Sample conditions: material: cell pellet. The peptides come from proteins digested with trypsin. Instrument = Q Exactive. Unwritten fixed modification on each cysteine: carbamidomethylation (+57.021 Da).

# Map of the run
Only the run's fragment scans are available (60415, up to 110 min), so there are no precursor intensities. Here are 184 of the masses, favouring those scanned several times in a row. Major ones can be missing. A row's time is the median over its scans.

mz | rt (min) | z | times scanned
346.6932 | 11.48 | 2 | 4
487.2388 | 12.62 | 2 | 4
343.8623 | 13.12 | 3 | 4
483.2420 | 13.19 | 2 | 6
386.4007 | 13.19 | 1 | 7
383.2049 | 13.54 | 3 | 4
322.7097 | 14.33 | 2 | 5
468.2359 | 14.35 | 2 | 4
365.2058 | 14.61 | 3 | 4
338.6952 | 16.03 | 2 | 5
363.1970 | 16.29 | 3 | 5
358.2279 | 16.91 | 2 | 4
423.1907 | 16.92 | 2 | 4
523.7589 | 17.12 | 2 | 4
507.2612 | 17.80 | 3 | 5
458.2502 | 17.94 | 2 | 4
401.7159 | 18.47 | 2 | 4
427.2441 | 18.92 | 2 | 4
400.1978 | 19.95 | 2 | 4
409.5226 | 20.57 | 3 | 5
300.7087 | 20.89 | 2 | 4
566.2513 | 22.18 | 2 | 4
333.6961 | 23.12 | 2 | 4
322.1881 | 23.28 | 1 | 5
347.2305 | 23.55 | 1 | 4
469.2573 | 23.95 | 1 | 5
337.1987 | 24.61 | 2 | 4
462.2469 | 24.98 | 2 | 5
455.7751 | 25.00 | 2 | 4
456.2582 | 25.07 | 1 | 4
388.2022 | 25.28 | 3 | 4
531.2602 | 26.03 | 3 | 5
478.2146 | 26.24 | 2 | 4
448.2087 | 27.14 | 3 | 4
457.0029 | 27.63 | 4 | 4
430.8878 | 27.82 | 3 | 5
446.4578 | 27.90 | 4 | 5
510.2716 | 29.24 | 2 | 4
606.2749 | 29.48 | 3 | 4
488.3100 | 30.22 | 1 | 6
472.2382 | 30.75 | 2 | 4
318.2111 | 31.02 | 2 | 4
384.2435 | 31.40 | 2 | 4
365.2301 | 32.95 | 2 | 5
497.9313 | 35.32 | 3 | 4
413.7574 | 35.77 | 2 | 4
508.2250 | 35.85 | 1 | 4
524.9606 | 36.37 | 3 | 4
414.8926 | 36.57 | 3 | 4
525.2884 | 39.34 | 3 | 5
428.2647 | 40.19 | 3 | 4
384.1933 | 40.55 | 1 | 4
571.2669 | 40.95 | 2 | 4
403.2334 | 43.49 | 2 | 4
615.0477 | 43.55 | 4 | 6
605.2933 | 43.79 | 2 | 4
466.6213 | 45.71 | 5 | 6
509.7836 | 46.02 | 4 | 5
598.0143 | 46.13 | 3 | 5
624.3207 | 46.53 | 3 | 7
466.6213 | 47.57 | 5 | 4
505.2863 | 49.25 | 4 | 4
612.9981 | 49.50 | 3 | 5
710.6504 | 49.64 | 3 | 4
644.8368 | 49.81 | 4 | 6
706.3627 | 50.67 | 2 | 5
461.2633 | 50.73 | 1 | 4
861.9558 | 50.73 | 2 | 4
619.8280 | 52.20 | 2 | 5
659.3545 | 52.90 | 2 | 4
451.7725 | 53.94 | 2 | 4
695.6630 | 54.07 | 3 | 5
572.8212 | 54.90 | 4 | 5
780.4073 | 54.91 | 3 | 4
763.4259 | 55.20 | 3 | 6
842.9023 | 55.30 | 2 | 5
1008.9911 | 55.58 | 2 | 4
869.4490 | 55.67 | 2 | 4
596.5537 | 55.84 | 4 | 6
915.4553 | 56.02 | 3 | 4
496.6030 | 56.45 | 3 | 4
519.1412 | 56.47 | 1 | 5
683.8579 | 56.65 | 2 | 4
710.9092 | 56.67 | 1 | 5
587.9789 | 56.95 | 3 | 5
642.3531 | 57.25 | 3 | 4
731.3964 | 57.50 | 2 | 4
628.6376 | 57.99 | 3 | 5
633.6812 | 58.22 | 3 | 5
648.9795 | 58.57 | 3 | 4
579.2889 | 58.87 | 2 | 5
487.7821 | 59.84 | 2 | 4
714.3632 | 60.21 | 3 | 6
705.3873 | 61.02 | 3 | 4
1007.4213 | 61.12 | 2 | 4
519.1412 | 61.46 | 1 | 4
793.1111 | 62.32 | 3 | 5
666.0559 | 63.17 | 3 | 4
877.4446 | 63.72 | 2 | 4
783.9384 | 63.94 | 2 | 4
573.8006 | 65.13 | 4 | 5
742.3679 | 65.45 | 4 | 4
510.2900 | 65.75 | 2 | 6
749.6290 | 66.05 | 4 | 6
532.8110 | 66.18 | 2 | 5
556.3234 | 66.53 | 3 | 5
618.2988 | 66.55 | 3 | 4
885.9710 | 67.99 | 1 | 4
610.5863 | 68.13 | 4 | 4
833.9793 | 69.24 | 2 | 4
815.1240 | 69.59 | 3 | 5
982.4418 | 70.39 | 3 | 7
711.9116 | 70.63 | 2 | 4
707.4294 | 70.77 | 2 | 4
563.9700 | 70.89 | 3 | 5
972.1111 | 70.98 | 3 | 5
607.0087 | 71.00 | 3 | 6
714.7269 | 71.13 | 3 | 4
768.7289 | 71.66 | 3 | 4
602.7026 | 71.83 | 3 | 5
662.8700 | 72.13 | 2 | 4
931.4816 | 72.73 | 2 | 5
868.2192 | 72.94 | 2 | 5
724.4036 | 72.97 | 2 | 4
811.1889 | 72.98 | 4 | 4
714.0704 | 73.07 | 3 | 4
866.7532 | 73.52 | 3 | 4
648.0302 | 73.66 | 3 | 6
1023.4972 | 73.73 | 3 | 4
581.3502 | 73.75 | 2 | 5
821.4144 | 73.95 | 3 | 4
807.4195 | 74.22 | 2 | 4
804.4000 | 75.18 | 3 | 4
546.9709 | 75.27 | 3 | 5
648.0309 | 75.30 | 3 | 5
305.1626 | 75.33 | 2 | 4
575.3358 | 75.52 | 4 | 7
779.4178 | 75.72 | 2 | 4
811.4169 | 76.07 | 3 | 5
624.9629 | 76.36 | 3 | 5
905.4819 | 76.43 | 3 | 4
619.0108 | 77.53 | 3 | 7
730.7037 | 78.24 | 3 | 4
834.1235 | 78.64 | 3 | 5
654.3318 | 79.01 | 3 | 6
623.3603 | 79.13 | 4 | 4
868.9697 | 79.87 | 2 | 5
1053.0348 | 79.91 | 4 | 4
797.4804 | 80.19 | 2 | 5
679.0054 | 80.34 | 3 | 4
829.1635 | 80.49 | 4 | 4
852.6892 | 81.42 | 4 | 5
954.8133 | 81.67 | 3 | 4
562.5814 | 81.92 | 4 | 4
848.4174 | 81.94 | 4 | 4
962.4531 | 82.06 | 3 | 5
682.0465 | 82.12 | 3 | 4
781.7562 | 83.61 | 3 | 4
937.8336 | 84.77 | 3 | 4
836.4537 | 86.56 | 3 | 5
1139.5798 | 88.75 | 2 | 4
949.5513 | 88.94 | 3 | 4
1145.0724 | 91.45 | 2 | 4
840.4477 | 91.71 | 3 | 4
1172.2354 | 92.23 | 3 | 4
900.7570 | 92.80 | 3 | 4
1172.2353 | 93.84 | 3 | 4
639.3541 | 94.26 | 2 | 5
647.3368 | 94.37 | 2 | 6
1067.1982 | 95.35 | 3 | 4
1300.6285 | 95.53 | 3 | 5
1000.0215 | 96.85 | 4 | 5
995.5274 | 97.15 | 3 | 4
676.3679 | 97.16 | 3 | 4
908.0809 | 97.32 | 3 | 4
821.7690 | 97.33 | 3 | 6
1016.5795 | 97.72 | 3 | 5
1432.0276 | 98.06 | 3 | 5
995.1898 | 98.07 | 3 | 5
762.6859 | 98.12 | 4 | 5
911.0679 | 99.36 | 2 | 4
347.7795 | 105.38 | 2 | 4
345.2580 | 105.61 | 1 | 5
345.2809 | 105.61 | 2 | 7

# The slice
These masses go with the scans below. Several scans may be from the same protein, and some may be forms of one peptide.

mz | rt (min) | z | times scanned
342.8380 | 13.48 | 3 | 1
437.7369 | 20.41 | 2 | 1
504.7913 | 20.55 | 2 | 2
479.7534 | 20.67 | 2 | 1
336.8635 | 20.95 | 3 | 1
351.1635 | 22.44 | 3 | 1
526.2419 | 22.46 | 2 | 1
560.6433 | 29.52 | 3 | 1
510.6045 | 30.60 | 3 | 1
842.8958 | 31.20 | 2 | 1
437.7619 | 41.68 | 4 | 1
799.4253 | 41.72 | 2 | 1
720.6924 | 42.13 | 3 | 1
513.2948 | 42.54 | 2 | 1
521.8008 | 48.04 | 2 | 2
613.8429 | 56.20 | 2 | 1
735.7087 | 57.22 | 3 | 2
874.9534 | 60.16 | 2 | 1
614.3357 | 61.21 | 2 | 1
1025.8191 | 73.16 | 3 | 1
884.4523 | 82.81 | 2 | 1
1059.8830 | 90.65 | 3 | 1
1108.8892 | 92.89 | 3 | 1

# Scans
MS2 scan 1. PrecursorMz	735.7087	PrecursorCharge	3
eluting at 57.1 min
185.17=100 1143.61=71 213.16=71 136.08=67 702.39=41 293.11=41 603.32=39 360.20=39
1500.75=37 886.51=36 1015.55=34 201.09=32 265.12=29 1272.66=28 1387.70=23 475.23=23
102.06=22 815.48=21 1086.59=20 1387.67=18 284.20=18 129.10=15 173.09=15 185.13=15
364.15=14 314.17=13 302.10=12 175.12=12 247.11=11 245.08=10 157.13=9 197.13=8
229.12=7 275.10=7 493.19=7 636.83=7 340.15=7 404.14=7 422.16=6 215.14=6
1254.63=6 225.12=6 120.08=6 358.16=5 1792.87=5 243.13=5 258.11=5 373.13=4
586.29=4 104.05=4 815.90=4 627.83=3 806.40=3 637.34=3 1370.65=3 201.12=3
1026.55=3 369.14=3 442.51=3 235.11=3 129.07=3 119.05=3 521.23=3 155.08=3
Annotation:
y1 +R: 175.12
y3 +NA: 360.20
y4 +D: 475.23
y5 +K: 603.32
y6 +V: 702.39
y7 +L: 815.48
y8 +A: 886.51
y9 +E: 1015.55
y10 +A: 1086.59
y11 +G: 1143.61
y12 +E: 1272.66
y12²⁺: 636.83
y13 +D: 1387.67
y16 +YEL: 1792.87
b2 +VL: 213.16
b3 +A: 284.20
y5-NH3: 586.29
y12-H2O²⁺: 627.83
y13-NH3: 1370.65
y15-H2O²⁺: 806.40
a2: 185.17
GA internal: 129.07
LA-CO internal: 157.13
AE-CO internal: 173.09
LA internal: 185.13
AE internal: 201.09
LD-CO internal: 201.12
EL-CO internal: 215.14
EL-H2O internal: 225.12
LD internal: 229.12
EL internal: 243.13
DE internal: 245.08
EGA internal: 258.11
EY-CO internal: 265.12
EY-H2O internal: 275.10
EY internal: 293.11
DEG internal: 302.10
LAE internal: 314.17
ELD-H2O internal: 340.15
ELD internal: 358.16
AEY internal: 364.15
DEGA internal: 373.13
EYE-H2O internal: 404.14
EYE internal: 422.16
AEYE internal: 493.19
YELD internal: 521.23
Imm-E: 102.06
Imm-Y: 136.08
Potential peptides:
1. VLAEYELDEGAEALVKDNAR, 99%
From: DNA-directed RNA polymerase subunit beta' (rpoC, A0AAE6M8H3, Treponema phagedenis)

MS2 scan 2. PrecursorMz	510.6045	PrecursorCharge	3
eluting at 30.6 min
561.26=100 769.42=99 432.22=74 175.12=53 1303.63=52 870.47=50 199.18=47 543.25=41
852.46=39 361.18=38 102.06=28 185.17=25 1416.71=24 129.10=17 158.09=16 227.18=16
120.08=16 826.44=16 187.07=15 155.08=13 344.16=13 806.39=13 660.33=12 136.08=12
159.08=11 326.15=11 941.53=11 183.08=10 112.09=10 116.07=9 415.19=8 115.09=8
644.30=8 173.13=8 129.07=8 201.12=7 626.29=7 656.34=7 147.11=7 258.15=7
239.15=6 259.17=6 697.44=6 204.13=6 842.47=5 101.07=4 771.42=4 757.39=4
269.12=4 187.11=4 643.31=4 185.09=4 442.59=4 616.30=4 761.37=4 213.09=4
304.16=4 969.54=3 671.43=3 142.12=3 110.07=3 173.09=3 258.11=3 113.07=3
Annotation:
y1 +R: 175.12
y2 +E: 304.16
y3 +G: 361.18
y4 +A: 432.22
y5 +E: 561.26
y6 +V: 660.33
y7 +T: 761.37
y12: 1303.63
y13 +L: 1416.71
b2 +LL: 227.18
b7: 769.42
b8 +T: 870.47
b9 +V: 969.54
y1-NH3: 158.09
y3-NH3: 344.16
y4-NH3: 415.19
y5-H2O: 543.25
y6-NH3: 643.31
b8-H2O: 852.46
a2: 199.18
AG-CO internal: 101.07
AG internal: 129.07
GE-CO internal: 159.08
TV-CO internal: 173.13
GE internal: 187.07
TV internal: 201.12
EAG internal: 258.11
Imm-E: 102.06
Imm-R-NH3: 112.09
Potential peptides:
1. LLVRDGDTVEAGER, 99%
From: DNA-directed RNA polymerase subunit beta' (rpoC, A0AAE6M8H3, Treponema phagedenis)

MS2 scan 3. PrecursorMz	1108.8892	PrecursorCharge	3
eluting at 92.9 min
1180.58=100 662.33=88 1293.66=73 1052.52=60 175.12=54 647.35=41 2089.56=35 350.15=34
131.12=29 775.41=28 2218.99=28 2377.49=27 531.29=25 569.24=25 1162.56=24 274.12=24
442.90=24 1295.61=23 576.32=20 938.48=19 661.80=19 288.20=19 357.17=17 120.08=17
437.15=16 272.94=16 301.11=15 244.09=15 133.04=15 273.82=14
Annotation:
y1 +R: 175.12
y2 +I: 288.20
y4 +NE: 531.29
y5 +M: 662.33
y6 +L: 775.41
y7 +Y: 938.48
y8 +N: 1052.52
y9 +Q: 1180.58
y10 +L: 1293.66
b2 +LC: 274.12
b10²⁺: 569.24
y9-H2O: 1162.56
EN internal: 244.09
GEN internal: 301.11
DPH internal: 350.15
NEI internal: 357.17
PHDIL internal: 576.32
PHDILA internal: 647.35
Imm-C(cam): 133.04
Potential peptides:
1. LCDGNLDPHDILAILGENALQNYLMNEIR, 90%
From: DNA-directed RNA polymerase subunit beta' (rpoC, A0AAE6M8H3, Treponema phagedenis)

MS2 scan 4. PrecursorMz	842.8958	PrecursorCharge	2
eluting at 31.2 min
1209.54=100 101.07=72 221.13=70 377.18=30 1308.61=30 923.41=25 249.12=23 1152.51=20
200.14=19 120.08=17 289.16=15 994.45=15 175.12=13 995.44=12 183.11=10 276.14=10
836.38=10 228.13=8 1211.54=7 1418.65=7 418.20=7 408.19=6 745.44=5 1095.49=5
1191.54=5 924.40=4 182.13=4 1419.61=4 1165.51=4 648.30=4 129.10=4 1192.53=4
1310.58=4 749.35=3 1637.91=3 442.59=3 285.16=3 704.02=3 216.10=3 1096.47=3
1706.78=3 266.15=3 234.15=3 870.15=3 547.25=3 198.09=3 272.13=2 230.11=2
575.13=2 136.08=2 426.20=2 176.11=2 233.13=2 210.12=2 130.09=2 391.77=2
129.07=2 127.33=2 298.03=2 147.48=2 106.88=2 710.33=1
Annotation:
y1 +R: 175.12
y2 +N: 289.16
y3 +E: 418.20
y4 +E: 547.25
y5 +T: 648.30
y6 +T: 749.35
y7 +S: 836.38
y8 +S: 923.41
y9 +A: 994.45
y10 +T: 1095.49
y11 +G: 1152.51
y12 +G: 1209.54
y13 +V: 1308.61
b2 +TF: 249.12
b3 +Q: 377.18
y2-NH3: 272.13
y12-H2O: 1191.54
y14-H2O: 1418.65
y14-NH3²⁺: 710.33
a2: 221.13
GGT-H2O internal: 198.09
QV-CO internal: 200.14
GGT internal: 216.10
QV internal: 228.13
GTA internal: 230.11
FQ internal: 276.14
QVG internal: 285.16
Imm-F: 120.08
Potential peptides:
1. TFQVGGTASSTTEENR, 99%
From: DNA-directed RNA polymerase subunit beta' (rpoC, A0AAE6M8H3, Treponema phagedenis)

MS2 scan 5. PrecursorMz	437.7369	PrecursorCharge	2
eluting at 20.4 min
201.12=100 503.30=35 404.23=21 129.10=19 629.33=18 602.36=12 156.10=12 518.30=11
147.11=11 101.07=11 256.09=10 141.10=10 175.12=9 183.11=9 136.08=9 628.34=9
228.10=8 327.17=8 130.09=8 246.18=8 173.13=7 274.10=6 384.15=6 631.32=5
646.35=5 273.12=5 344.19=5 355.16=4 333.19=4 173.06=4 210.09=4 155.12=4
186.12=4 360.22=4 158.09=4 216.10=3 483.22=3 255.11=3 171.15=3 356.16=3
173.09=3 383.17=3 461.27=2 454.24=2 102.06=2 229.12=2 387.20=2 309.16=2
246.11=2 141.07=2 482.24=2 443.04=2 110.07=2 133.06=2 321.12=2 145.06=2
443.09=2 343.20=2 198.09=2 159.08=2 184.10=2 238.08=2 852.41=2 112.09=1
Annotation:
y1 +K: 147.11
y2 +V: 246.18
y3 +N: 360.22
y4 +T: 461.27
y5 +G: 518.30
y6 +Q: 646.35
b2 +DI: 229.12
y1-H2O: 129.10
y1-NH3: 130.09
y3-NH3: 343.20
y6-H2O: 628.34
y6-NH3: 629.33
a2: 201.12
GTN-H2O internal: 255.11
GTN internal: 273.12
Imm-Q: 101.07
Potential peptides:
1. DIQGTNVK, 99%
From: DNA-directed RNA polymerase subunit beta' (rpoC, A0AAE6M8H3, Treponema phagedenis)

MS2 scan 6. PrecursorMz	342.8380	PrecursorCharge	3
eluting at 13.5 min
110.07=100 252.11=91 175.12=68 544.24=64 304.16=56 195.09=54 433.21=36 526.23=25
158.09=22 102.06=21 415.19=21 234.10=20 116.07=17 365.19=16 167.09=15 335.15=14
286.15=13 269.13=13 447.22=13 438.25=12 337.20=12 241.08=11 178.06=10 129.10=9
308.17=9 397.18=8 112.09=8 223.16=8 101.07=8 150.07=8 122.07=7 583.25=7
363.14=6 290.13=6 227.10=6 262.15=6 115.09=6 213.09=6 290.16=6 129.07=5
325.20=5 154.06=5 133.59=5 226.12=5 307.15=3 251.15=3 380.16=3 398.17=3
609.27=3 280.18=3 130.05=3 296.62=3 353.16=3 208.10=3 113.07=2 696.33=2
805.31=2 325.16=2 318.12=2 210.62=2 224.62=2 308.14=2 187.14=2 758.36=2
Annotation:
y1 +R: 175.12
y2 +E: 304.16
y3 +E: 433.21
b3 +GGH: 252.11
b4 +I: 365.19
y1-NH3: 158.09
y2-H2O: 286.15
y3-H2O: 415.19
y3-H2O²⁺: 208.10
y4-NH3: 544.24
b3-H2O: 234.10
b5-H2O²⁺: 224.62
a4: 337.20
GH-CO internal: 167.09
GH internal: 195.09
HI-CO internal: 223.16
HI internal: 251.15
GHI internal: 308.17
Imm-Q: 101.07
Imm-E: 102.06
Imm-H: 110.07
Imm-R-NH3: 112.09
Potential peptides:
1. GGHITQEER, 98%
From: DNA-directed RNA polymerase subunit beta' (rpoC, A0AAE6M8H3, Treponema phagedenis)

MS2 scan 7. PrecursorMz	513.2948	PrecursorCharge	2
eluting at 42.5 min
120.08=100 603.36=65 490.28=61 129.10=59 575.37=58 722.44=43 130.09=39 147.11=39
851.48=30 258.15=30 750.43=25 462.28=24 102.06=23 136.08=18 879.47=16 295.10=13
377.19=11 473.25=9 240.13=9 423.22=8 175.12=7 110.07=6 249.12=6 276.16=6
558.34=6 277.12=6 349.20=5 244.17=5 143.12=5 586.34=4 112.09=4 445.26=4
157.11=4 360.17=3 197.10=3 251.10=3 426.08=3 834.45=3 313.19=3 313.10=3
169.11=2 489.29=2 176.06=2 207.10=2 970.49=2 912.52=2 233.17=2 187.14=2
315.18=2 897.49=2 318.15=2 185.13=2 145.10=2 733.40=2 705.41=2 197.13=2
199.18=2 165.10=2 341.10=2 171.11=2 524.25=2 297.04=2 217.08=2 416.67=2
Annotation:
y1 +K: 147.11
y2 +E: 276.16
y3 +F: 423.22
b3 +RGY: 377.19
b4 +L: 490.28
b5 +I: 603.36
b6 +F: 750.43
b7 +E: 879.47
y1-H2O: 129.10
y1-NH3: 130.09
y2-H2O: 258.15
b2-NH3: 197.10
b3-NH3: 360.17
b4-NH3: 473.25
b5-NH3: 586.34
b6-NH3: 733.40
a3: 349.20
a4: 462.28
a5: 575.37
a6: 722.44
a7: 851.48
FE-CO internal: 249.12
FE internal: 277.12
Imm-E: 102.06
Imm-R-NH3: 112.09
Imm-F: 120.08
Imm-Y: 136.08
Potential peptides:
1. RGYLIFEK, 99%
From: DNA-directed RNA polymerase subunit beta' (rpoC, A0AAE6M8H3, Treponema phagedenis)

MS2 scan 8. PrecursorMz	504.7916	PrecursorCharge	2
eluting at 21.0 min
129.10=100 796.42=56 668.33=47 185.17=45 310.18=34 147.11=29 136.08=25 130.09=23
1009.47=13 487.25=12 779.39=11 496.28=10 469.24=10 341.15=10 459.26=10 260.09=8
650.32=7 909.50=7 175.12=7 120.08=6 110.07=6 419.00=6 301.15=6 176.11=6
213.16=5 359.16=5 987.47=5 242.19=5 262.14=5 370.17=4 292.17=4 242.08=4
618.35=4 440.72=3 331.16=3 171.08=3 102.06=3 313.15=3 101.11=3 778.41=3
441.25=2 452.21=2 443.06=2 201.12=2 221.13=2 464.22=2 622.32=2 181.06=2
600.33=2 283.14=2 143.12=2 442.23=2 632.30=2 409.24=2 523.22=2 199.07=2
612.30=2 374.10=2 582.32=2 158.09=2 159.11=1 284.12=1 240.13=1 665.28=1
Annotation:
y1 +K: 147.11
y2 +Y: 310.18
y3 +V: 409.24
y4 +S: 496.28
y6 +GD: 668.33
y7 +K: 796.42
y8 +L: 909.50
b2 +VL: 213.16
b6: 600.33
y1-H2O: 129.10
y1-NH3: 130.09
y2-H2O: 292.17
y6-H2O: 650.32
y7-H2O: 778.41
y7-NH3: 779.39
b6-H2O: 582.32
a2: 185.17
GDS-H2O internal: 242.08
LK internal: 242.19
GDS internal: 260.09
KGD internal: 301.15
GDSV internal: 359.16
Imm-K: 101.11
Imm-Y: 136.08
Potential peptides:
1. VLKGDSVYK, 99%
From: DNA-directed RNA polymerase subunit beta' (rpoC, A0AAE6M8H3, Treponema phagedenis)

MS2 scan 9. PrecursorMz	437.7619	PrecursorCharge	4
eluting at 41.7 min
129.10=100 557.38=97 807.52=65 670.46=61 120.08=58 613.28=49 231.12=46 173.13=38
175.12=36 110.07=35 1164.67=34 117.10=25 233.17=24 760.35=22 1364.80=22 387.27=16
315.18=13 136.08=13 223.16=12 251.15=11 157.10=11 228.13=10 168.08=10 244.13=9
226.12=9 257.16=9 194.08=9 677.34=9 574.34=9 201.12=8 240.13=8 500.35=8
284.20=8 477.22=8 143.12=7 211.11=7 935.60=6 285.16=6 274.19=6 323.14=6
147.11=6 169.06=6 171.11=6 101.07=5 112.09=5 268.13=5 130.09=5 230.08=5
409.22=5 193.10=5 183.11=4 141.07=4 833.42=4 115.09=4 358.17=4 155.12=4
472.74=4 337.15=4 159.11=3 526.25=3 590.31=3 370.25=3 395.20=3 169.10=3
Annotation:
y1 +R: 175.12
y2 +V: 274.19
y3 +I: 387.27
y4 +I: 500.35
y5 +G: 557.38
y6 +I: 670.46
y7 +H: 807.52
y8 +K: 935.60
y10 +ND: 1164.67
y12 +SI: 1364.80
b2 +VQ: 228.13
b3 +G: 285.16
y3-NH3: 370.25
y10-NH3²⁺: 574.34
b2-NH3: 211.11
b3-NH3: 268.13
a3: 257.16
GV-CO internal: 129.10
IG-CO internal: 143.12
GV internal: 157.10
IG internal: 171.11
SI-CO internal: 173.13
SI-H2O internal: 183.11
SI internal: 201.12
HI-CO internal: 223.16
ND internal: 230.08
DK internal: 244.13
HI internal: 251.15
IGI internal: 284.20
NDK internal: 358.17
Imm-Q: 101.07
Imm-H: 110.07
Imm-R-NH3: 112.09
Potential peptides:
1. VQGVSINDKHIGIIVR, 99%
From: DNA-directed RNA polymerase subunit beta' (rpoC, A0AAE6M8H3, Treponema phagedenis)

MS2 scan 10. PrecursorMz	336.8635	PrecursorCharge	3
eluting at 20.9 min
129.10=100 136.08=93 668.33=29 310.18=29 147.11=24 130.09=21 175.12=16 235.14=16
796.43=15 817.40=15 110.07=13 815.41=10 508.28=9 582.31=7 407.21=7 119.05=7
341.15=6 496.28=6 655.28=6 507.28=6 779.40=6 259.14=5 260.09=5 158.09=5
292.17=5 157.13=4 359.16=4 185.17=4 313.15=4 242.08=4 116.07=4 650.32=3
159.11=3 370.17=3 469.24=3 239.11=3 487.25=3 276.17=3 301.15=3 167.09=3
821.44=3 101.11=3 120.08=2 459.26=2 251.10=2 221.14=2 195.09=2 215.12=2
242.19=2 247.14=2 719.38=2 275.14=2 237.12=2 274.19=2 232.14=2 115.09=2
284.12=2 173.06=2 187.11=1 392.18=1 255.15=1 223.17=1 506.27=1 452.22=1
Same neutral mass as scan 8, in a different charge state and at about the same time. Recurring here: scan 8's y1, y2, y4, y6 and y7.
Annotation:
y1 +K: 147.11
y2 +Y: 310.18
y4 +SV: 496.28
y6 +GD: 668.33
y7 +K: 796.43
y1-H2O: 129.10
y1-NH3: 130.09
y2-H2O: 292.17
y6-H2O: 650.32
y7-NH3: 779.40
a2: 185.17
SV-CO internal: 159.11
GD internal: 173.06
SV internal: 187.11
GDS-H2O internal: 242.08
LK internal: 242.19
GDS internal: 260.09
KGD internal: 301.15
GDSV internal: 359.16
Imm-K: 101.11
Imm-Y: 136.08
Potential peptides:
1. VLKGDSVYK, 99%
From: DNA-directed RNA polymerase subunit beta' (rpoC, A0AAE6M8H3, Treponema phagedenis)

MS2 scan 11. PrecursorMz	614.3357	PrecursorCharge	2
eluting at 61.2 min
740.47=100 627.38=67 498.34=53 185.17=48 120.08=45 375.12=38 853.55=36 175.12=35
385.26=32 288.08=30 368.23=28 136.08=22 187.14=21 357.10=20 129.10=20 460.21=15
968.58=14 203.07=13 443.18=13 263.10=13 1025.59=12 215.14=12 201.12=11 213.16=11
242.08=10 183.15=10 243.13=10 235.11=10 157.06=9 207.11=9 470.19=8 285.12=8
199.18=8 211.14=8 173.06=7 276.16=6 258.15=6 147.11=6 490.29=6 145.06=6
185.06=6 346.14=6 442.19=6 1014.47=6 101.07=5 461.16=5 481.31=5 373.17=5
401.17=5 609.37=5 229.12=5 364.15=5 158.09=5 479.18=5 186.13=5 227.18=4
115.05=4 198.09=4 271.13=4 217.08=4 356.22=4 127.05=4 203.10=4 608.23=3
Annotation:
y1 +R: 175.12
y3 +PI: 385.26
y4 +L: 498.34
y5 +E: 627.38
y6 +I: 740.47
y7 +I: 853.55
y8 +D: 968.58
y9 +G: 1025.59
b2 +SN[Deamidated]: 203.07
b4 +GD: 375.12
y1-NH3: 158.09
y3-NH3: 368.23
y4-NH3: 481.31
y5-H2O: 609.37
b2-H2O: 185.06
b3-H2O: 242.08
b4-H2O: 357.10
b5-H2O: 470.19
N[Deamidated]G-CO internal: 145.06
N[Deamidated]G internal: 173.06
LP-CO internal: 183.15
II-CO internal: 199.18
DI-CO internal: 201.12
LP internal: 211.14
IE-CO internal: 215.14
II internal: 227.18
DI internal: 229.12
IE internal: 243.13
N[Deamidated]GD internal: 288.08
IIE internal: 356.22
N[Deamidated]GDI internal: 401.17
Potential peptides:
1. SN[Deamidated]GDIIELPIR, 98%
From: DNA-directed RNA polymerase subunit beta' (rpoC, A0AAE6M8H3, Treponema phagedenis)

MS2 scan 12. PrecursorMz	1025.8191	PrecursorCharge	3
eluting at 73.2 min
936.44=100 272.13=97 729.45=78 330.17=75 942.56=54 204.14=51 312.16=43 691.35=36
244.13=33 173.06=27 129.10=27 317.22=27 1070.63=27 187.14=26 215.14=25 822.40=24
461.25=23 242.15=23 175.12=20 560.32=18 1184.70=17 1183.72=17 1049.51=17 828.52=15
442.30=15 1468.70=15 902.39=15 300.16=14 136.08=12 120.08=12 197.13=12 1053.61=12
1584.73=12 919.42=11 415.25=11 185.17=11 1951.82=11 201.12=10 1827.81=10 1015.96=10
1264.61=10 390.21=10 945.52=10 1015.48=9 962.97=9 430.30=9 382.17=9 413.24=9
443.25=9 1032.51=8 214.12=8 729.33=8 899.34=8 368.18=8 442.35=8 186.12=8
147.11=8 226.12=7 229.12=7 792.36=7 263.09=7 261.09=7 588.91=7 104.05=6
Annotation:
y1 +R: 175.12
y4 +SGA: 390.21
y5 +A: 461.25
y6 +V: 560.32
y7 +M: 691.35
y8 +M: 822.40
y9 +N: 936.44
y10 +I: 1049.51
y12 +NT: 1264.61
y14 +GF: 1468.70
y15²⁺ +D: 792.36
b2 +LT: 215.14
b3 +D: 330.17
b4 +L: 443.25
y9-NH3: 919.42
y10-NH3: 1032.51
b2-H2O: 197.13
b3-H2O: 312.16
a2: 187.14
a4: 415.25
Imm-M: 104.05
Imm-F: 120.08
Potential peptides:
1. LTDLMMETLSNDKDGFNTINMMVASGAR, 99%
From: DNA-directed RNA polymerase subunit beta' (rpoC, A0AAE6M8H3, Treponema phagedenis)

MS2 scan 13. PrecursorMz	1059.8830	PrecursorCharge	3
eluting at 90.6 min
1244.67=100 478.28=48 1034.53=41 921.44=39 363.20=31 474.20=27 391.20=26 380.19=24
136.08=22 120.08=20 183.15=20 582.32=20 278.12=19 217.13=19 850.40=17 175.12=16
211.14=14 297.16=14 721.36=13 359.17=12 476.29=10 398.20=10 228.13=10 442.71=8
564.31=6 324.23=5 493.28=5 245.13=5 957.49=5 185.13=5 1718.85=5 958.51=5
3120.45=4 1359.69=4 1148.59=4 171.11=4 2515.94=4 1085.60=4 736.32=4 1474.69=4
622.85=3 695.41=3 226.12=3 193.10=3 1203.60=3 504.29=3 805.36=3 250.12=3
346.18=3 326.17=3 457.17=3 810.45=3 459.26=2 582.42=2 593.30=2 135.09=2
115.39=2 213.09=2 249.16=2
Annotation:
y1 +R: 175.12
y4 +GFV: 478.28
y5 +D: 593.30
y5²⁺: 297.16
y6 +Q: 721.36
y7 +E: 850.40
y8 +A: 921.44
y9 +L: 1034.53
y11 +PI: 1244.67
y12 +D: 1359.69
b2 +IG: 171.11
b3 +G: 228.13
b4 +Y: 391.20
b5 +I: 504.29
b12: 1085.60
a4: 363.20
a5: 476.29
IP-CO internal: 183.15
IA internal: 185.13
IP internal: 211.14
DP internal: 213.09
PF-CO internal: 217.13
PAG internal: 226.12
PF internal: 245.13
GGY internal: 278.12
PIL internal: 324.23
DPI internal: 326.17
PFN internal: 359.17
PAGAT internal: 398.20
DPFN internal: 474.20
Imm-F: 120.08
Imm-Y: 136.08
Potential peptides:
1. IGGYIPAGATIAIFDPFNDPILAEQDGFVR, 90%
From: DNA-directed RNA polymerase subunit beta' (rpoC, A0AAE6M8H3, Treponema phagedenis)

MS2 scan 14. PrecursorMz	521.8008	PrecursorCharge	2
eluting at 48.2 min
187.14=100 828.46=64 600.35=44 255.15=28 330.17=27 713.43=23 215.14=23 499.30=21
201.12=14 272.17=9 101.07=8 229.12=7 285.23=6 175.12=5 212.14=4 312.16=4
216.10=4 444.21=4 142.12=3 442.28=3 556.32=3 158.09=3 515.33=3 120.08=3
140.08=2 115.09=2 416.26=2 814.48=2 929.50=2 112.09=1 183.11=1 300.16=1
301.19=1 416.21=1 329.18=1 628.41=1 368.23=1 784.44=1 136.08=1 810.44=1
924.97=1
Annotation:
y1 +R: 175.12
y2 +P: 272.17
y4 +GL: 442.28
y5 +G: 499.30
y6 +T: 600.35
y7 +I: 713.43
y8 +D: 828.46
b2 +TL: 215.14
b3 +D: 330.17
y1-NH3: 158.09
y2-NH3: 255.15
y3-NH3: 368.23
b3-H2O: 312.16
a2: 187.14
TGG internal: 216.10
ITGG internal: 329.18
Imm-R-NH3: 112.09
Potential peptides:
1. TLDITGGLPR, 99%
From: DNA-directed RNA polymerase subunit beta' (rpoC, A0AAE6M8H3, Treponema phagedenis)
Likely also present: LDADLVIAGR (2+, m/z 521.80): b2 229.12, b3 300.16, y4 416.26, y5 515.33, y6 628.41, y8 814.48

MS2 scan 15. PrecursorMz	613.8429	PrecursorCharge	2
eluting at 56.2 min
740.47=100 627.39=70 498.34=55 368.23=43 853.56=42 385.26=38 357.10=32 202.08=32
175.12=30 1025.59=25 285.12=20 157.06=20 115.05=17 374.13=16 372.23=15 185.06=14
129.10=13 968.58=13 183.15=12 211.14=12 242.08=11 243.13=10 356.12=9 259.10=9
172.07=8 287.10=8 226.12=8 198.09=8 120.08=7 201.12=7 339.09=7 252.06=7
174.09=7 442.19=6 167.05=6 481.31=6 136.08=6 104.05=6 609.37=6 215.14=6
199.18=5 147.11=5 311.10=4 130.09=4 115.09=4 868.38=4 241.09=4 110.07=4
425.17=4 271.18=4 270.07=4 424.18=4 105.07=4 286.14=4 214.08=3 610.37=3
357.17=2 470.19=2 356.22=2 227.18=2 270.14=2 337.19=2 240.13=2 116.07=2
Compared with scan 11, the neutral mass is about 0.99 Da lighter. Shared peaks include scan 11's y1, y3, y4, y5, y6, y7, y8 and y9. Moved by the same mass: that scan's b2 to 202.08, b4 to 374.13.
Annotation:
y1 +R: 175.12
y3 +PI: 385.26
y4 +L: 498.34
y5 +E: 627.39
y6 +I: 740.47
y7 +I: 853.56
y8 +D: 968.58
y9 +G: 1025.59
b2 +SN: 202.08
b3 +G: 259.10
b4 +D: 374.13
y2-NH3: 271.18
y3-NH3: 368.23
y4-NH3: 481.31
y5-H2O: 609.37
b2-NH3: 185.06
b3-H2O: 241.09
b3-NH3: 242.08
b4-H2O: 356.12
b4-NH3: 357.10
b5-NH3: 470.19
a2: 174.09
NG internal: 172.07
LP-CO internal: 183.15
II-CO internal: 199.18
LP internal: 211.14
IE-CO internal: 215.14
II internal: 227.18
IE internal: 243.13
GDI internal: 286.14
NGD internal: 287.10
IIE internal: 356.22
Potential peptides:
1. SNGDIIELPIR, 99%
From: DNA-directed RNA polymerase subunit beta' (rpoC, A0AAE6M8H3, Treponema phagedenis)

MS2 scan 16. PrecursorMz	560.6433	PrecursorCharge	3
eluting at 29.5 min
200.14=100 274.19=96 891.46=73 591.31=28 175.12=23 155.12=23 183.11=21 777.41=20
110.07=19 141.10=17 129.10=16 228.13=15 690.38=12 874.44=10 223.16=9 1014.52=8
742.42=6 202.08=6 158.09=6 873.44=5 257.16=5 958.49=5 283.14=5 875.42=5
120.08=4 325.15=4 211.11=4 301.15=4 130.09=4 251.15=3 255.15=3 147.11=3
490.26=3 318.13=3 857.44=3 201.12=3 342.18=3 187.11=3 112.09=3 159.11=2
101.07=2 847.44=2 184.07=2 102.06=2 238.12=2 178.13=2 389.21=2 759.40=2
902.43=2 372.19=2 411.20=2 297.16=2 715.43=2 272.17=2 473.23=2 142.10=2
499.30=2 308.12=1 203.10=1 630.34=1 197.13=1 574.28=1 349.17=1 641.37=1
Annotation:
y1 +R: 175.12
y2 +P: 272.17
y4²⁺ +LQ: 257.16
y5 +Q: 641.37
y6 +T: 742.42
y7 +D: 857.44
y8 +T: 958.49
b2 +HI: 251.15
y1-NH3: 158.09
y2-NH3: 255.15
a2: 223.16
Imm-Q: 101.07
Imm-E: 102.06
Imm-H: 110.07
Imm-R-NH3: 112.09
Potential peptides:
1. HITELKTDTQLQPR, 90%
From: DNA-directed RNA polymerase subunit beta' (rpoC, A0AAE6M8H3, Treponema phagedenis)

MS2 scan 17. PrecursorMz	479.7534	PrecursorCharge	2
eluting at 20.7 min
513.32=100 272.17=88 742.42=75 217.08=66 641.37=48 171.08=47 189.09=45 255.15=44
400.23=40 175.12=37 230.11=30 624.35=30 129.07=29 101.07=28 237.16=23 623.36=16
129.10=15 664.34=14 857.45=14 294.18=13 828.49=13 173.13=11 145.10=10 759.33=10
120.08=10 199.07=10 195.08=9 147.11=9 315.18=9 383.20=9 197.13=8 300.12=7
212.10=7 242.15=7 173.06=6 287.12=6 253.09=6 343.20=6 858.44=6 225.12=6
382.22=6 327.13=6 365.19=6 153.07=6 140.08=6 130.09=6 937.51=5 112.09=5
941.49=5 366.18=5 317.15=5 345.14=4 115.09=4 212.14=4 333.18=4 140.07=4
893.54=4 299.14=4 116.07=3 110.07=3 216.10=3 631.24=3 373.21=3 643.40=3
Compared with scan 16, the neutral mass is about 721.42 Da lighter. Shared peaks include that scan's y1, y2, y5, y6 and y7.
Annotation:
y1 +R: 175.12
y2 +P: 272.17
y3 +Q: 400.23
y4 +L: 513.32
y5 +Q: 641.37
y6 +T: 742.42
y7 +D: 857.45
b2 +TD: 217.08
y2-NH3: 255.15
y3-H2O: 382.22
y3-NH3: 383.20
y5-NH3: 624.35
b2-H2O: 199.07
b3-H2O: 300.12
a2: 189.09
TQ-H2O internal: 212.10
TQ internal: 230.11
QL internal: 242.15
DTQ-H2O internal: 327.13
TQL internal: 343.20
DTQ internal: 345.14
Imm-Q: 101.07
Imm-R-NH3: 112.09
Potential peptides:
1. TDTQLQPR, 99%
From: DNA-directed RNA polymerase subunit beta' (rpoC, A0AAE6M8H3, Treponema phagedenis)

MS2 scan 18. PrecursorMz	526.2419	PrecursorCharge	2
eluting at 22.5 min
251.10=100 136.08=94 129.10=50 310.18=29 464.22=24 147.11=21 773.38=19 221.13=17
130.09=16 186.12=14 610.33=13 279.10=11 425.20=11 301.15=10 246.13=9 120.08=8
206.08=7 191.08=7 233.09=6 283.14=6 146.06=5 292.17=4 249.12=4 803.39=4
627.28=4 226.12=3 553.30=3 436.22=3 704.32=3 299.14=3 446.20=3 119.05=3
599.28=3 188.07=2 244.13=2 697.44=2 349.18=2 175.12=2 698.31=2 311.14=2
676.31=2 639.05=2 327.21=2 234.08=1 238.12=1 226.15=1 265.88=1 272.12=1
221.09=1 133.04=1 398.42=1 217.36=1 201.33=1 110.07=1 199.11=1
Annotation:
y1 +K: 147.11
y2 +Y: 310.18
y3 +D: 425.20
y4 +K: 553.30
y5 +G: 610.33
y6 +Y: 773.38
b2 +DY: 279.10
b5 +YGK: 627.28
y1-H2O: 129.10
y1-NH3: 130.09
y2-H2O: 292.17
a2: 251.10
a5: 599.28
GK internal: 186.12
YG internal: 221.09
KD internal: 244.13
GKD internal: 301.15
YGKD internal: 464.22
Imm-Y: 136.08
Potential peptides:
1. DYYGKDYK, 99%
From: DNA-directed RNA polymerase subunit beta' (rpoC, A0AAE6M8H3, Treponema phagedenis)

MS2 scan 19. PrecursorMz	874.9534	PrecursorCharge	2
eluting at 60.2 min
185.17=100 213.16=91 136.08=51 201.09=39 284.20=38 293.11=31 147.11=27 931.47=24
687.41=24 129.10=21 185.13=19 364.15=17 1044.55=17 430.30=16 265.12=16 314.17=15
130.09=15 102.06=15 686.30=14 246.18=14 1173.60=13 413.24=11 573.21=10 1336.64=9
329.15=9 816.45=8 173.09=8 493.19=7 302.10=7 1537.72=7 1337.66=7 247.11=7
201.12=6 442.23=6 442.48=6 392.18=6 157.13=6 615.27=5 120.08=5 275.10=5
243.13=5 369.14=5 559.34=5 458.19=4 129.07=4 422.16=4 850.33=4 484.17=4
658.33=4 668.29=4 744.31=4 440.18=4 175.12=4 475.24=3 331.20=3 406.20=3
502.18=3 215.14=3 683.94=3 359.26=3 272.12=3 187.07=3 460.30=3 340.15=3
Compared with scan 1, the neutral mass is about 456.21 Da lighter. The peaks in common include scan 1's b2 and b3. Shifted by that mass: scan 1's y5 to 147.11 (y1 here), y6 to 246.18 (y2 here), y7 to 359.26 (y3 here), y8 to 430.30 (y4 here), y9 to 559.34 (y5 here).
Annotation:
y1 +K: 147.11
y2 +V: 246.18
y3 +L: 359.26
y4 +A: 430.30
y5 +E: 559.34
y7 +GA: 687.41
y8 +E: 816.45
y9 +D: 931.47
y10 +L: 1044.55
y11 +E: 1173.60
y12 +Y: 1336.64
b2 +VL: 213.16
b3 +A: 284.20
b4 +E: 413.24
y1-H2O: 129.10
y1-NH3: 130.09
a2: 185.17
GA internal: 129.07
LA-CO internal: 157.13
AE-CO internal: 173.09
LA internal: 185.13
EG internal: 187.07
AE internal: 201.09
EL-CO internal: 215.14
EL internal: 243.13
EY-CO internal: 265.12
AEA internal: 272.12
EY-H2O internal: 275.10
EY internal: 293.11
DEG internal: 302.10
LAE internal: 314.17
GAEA internal: 329.15
AEY internal: 364.15
EYE internal: 422.16
AEYE internal: 493.19
Imm-E: 102.06
Imm-Y: 136.08
Potential peptides:
1. VLAEYELDEGAEALVK, 99%
From: DNA-directed RNA polymerase subunit beta' (rpoC, A0AAE6M8H3, Treponema phagedenis)

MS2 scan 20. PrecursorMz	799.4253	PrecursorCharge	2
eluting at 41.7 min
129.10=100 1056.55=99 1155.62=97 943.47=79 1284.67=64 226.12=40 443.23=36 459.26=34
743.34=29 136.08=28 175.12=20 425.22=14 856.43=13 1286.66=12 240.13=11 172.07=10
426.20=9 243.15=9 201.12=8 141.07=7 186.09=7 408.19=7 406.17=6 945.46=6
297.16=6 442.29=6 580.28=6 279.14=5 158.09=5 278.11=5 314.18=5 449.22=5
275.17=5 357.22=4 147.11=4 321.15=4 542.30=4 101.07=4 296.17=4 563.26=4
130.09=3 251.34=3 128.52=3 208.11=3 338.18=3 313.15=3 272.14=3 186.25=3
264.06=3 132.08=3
Annotation:
y1 +R: 175.12
y2 +Y: 338.18
y4 +NQ: 580.28
y5 +Y: 743.34
y6 +I: 856.43
y7 +S: 943.47
y8 +L: 1056.55
y9 +V: 1155.62
y10 +E: 1284.67
b2 +AN: 186.09
b3 +K: 314.18
b4 +E: 443.23
b5 +V: 542.30
y2-NH3: 321.15
y3-NH3: 449.22
y4-NH3: 563.26
b3-H2O: 296.17
b3-NH3: 297.16
b4-H2O: 425.22
b4-NH3: 426.20
a2: 158.09
LS internal: 201.12
NK internal: 243.15
YN internal: 278.11
KEV internal: 357.22
YNQ internal: 406.17
Imm-Q: 101.07
Imm-Y: 136.08
Potential peptides:
1. ANKEVLSIYNQYR, 99%
From: DNA-directed RNA polymerase subunit beta' (rpoC, A0AAE6M8H3, Treponema phagedenis)

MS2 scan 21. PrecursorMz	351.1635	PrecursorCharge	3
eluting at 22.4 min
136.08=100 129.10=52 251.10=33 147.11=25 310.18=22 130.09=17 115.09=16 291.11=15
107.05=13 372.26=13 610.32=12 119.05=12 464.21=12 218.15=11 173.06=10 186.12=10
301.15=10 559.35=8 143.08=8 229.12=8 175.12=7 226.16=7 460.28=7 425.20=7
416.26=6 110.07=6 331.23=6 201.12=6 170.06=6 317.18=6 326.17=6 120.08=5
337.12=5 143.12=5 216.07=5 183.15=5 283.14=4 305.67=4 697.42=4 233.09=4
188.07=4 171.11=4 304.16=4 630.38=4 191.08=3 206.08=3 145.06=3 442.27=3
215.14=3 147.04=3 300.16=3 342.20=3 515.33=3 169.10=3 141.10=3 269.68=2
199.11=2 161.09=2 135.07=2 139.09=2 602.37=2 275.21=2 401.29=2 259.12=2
Same neutral mass as scan 18, in a different charge state and at about the same time. The peaks in common include that scan's y1, y2, y3 and y5.
Annotation:
y1 +K: 147.11
y2 +Y: 310.18
y3 +D: 425.20
y5 +GK: 610.32
y5²⁺: 305.67
y1-H2O: 129.10
y1-NH3: 130.09
a2: 251.10
GKD internal: 301.15
YGKD internal: 464.21
Imm-Y: 136.08
Potential peptides:
1. DYYGKDYK, 99%
From: DNA-directed RNA polymerase subunit beta' (rpoC, A0AAE6M8H3, Treponema phagedenis)

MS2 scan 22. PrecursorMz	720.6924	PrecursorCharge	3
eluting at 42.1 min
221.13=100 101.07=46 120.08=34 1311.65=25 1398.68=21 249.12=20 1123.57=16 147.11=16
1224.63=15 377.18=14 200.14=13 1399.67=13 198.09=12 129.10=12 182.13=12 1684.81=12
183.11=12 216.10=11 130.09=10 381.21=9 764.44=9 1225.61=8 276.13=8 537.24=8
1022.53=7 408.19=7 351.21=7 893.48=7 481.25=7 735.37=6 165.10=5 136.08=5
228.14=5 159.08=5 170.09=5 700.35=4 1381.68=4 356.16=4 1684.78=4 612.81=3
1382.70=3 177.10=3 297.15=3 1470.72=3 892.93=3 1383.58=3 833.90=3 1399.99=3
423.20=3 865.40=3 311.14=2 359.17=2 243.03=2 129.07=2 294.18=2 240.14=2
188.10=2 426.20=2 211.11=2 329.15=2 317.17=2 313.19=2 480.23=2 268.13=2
Relative to scan 4, the neutral mass is about 475.28 Da heavier. Shared peaks include that scan's b2 and b3. Shifted by that mass: scan 4's y2 to 764.44 (y6 here), y3 to 893.48 (y7 here), y4 to 1022.53 (y8 here), y5 to 1123.57 (y9 here), y6 to 1224.63 (y10 here).
Annotation:
y1 +K: 147.11
y2 +F: 294.18
y3 +S: 381.21
y6 +NRI: 764.44
y7 +E: 893.48
y8 +E: 1022.53
y9 +T: 1123.57
y10 +T: 1224.63
y10²⁺: 612.81
y11 +S: 1311.65
y12 +S: 1398.68
y13²⁺ +A: 735.37
y16 +GGT: 1684.81
b2 +TF: 249.12
b3 +Q: 377.18
y1-H2O: 129.10
y1-NH3: 130.09
y12-NH3: 1381.68
b3-H2O: 359.17
a2: 221.13
GT internal: 159.08
GGT-H2O internal: 198.09
QV-CO internal: 200.14
GGT internal: 216.10
QV internal: 228.14
FQ internal: 276.13
Imm-Q: 101.07
Imm-F: 120.08
Potential peptides:
1. TFQVGGTASSTTEENRISFK, 99%
From: DNA-directed RNA polymerase subunit beta' (rpoC, A0AAE6M8H3, Treponema phagedenis)

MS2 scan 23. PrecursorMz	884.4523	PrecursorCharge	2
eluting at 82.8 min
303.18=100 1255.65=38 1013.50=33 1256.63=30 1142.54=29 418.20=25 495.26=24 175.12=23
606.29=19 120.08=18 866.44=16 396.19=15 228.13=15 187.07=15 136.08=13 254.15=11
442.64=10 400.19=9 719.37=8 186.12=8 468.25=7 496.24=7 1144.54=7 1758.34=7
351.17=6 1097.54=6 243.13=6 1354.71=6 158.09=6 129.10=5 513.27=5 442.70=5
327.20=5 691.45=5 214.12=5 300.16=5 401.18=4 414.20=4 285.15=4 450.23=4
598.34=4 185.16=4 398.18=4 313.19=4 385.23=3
Annotation:
y1 +R: 175.12
y3 +GA: 303.18
y4 +N[Deamidated]: 418.20
y6 +ST: 606.29
y7 +I: 719.37
y8 +F: 866.44
y9 +F: 1013.50
y10 +E: 1142.54
y11 +I: 1255.65
y12 +V: 1354.71
b2 +EG: 187.07
b3 +L: 300.16
b4 +N: 414.20
b5 +V: 513.27
y1-NH3: 158.09
y4-NH3: 401.18
b4-H2O: 396.19
b5-H2O: 495.26
b5-NH3: 496.24
NV-CO internal: 186.12
NV internal: 214.12
LN internal: 228.13
IE internal: 243.13
GLN internal: 285.15
LNV internal: 327.20
Imm-F: 120.08
Potential peptides:
1. EGLNVIEFFISTN[Deamidated]GAR, 99%
From: DNA-directed RNA polymerase subunit beta' (rpoC, A0AAE6M8H3, Treponema phagedenis)

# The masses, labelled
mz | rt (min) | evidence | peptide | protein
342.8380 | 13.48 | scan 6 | GGHITQEER | rpoC
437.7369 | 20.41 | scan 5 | DIQGTNVK | rpoC
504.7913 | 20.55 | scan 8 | VLKGDSVYK | rpoC
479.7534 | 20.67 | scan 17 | TDTQLQPR | rpoC
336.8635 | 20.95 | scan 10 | VLKGDSVYK | rpoC
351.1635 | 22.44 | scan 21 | DYYGKDYK | rpoC
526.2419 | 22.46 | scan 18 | DYYGKDYK | rpoC
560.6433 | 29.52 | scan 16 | HITELKTDTQLQPR | rpoC
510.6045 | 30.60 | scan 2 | LLVRDGDTVEAGER | rpoC
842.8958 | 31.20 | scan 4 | TFQVGGTASSTTEENR | rpoC
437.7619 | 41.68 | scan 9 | VQGVSINDKHIGIIVR | rpoC
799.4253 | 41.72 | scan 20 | ANKEVLSIYNQYR | rpoC
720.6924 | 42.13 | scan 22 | TFQVGGTASSTTEENRISFK | rpoC
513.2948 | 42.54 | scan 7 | RGYLIFEK | rpoC
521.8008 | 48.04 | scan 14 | TLDITGGLPR | rpoC
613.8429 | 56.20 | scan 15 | SNGDIIELPIR | rpoC
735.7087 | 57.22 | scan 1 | VLAEYELDEGAEALVKDNAR | rpoC
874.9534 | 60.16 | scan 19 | VLAEYELDEGAEALVK | rpoC
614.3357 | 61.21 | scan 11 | SN[Deamidated]GDIIELPIR | rpoC
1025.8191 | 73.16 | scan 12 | LTDLMMETLSNDKDGFNTINMMVASGAR | rpoC
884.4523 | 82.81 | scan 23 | EGLNVIEFFISTN[Deamidated]GAR | rpoC
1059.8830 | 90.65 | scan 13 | IGGYIPAGATIAIFDPFNDPILAEQDGFVR | rpoC
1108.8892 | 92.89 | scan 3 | LCDGNLDPHDILAILGENALQNYLMNEIR | rpoC

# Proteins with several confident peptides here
- Scans 1, 2, 3, 4, 5, 6, 7, 8, 9, 10, 11, 12, 13, 14, 15, 16, 17, 18, 19, 20, 21, 22 and 23: 20 peptides of DNA-directed RNA polymerase subunit beta' (rpoC, A0AAE6M8H3, Treponema phagedenis). These scans cover residues 635-656, 671-698, 717-727, 732-747, 901-920, 927-934, 945-981, 1024-1053, 1077-1090, 1136-1145, 1184-1191, 1200-1242 and 1247-1262 of its 1430 residues.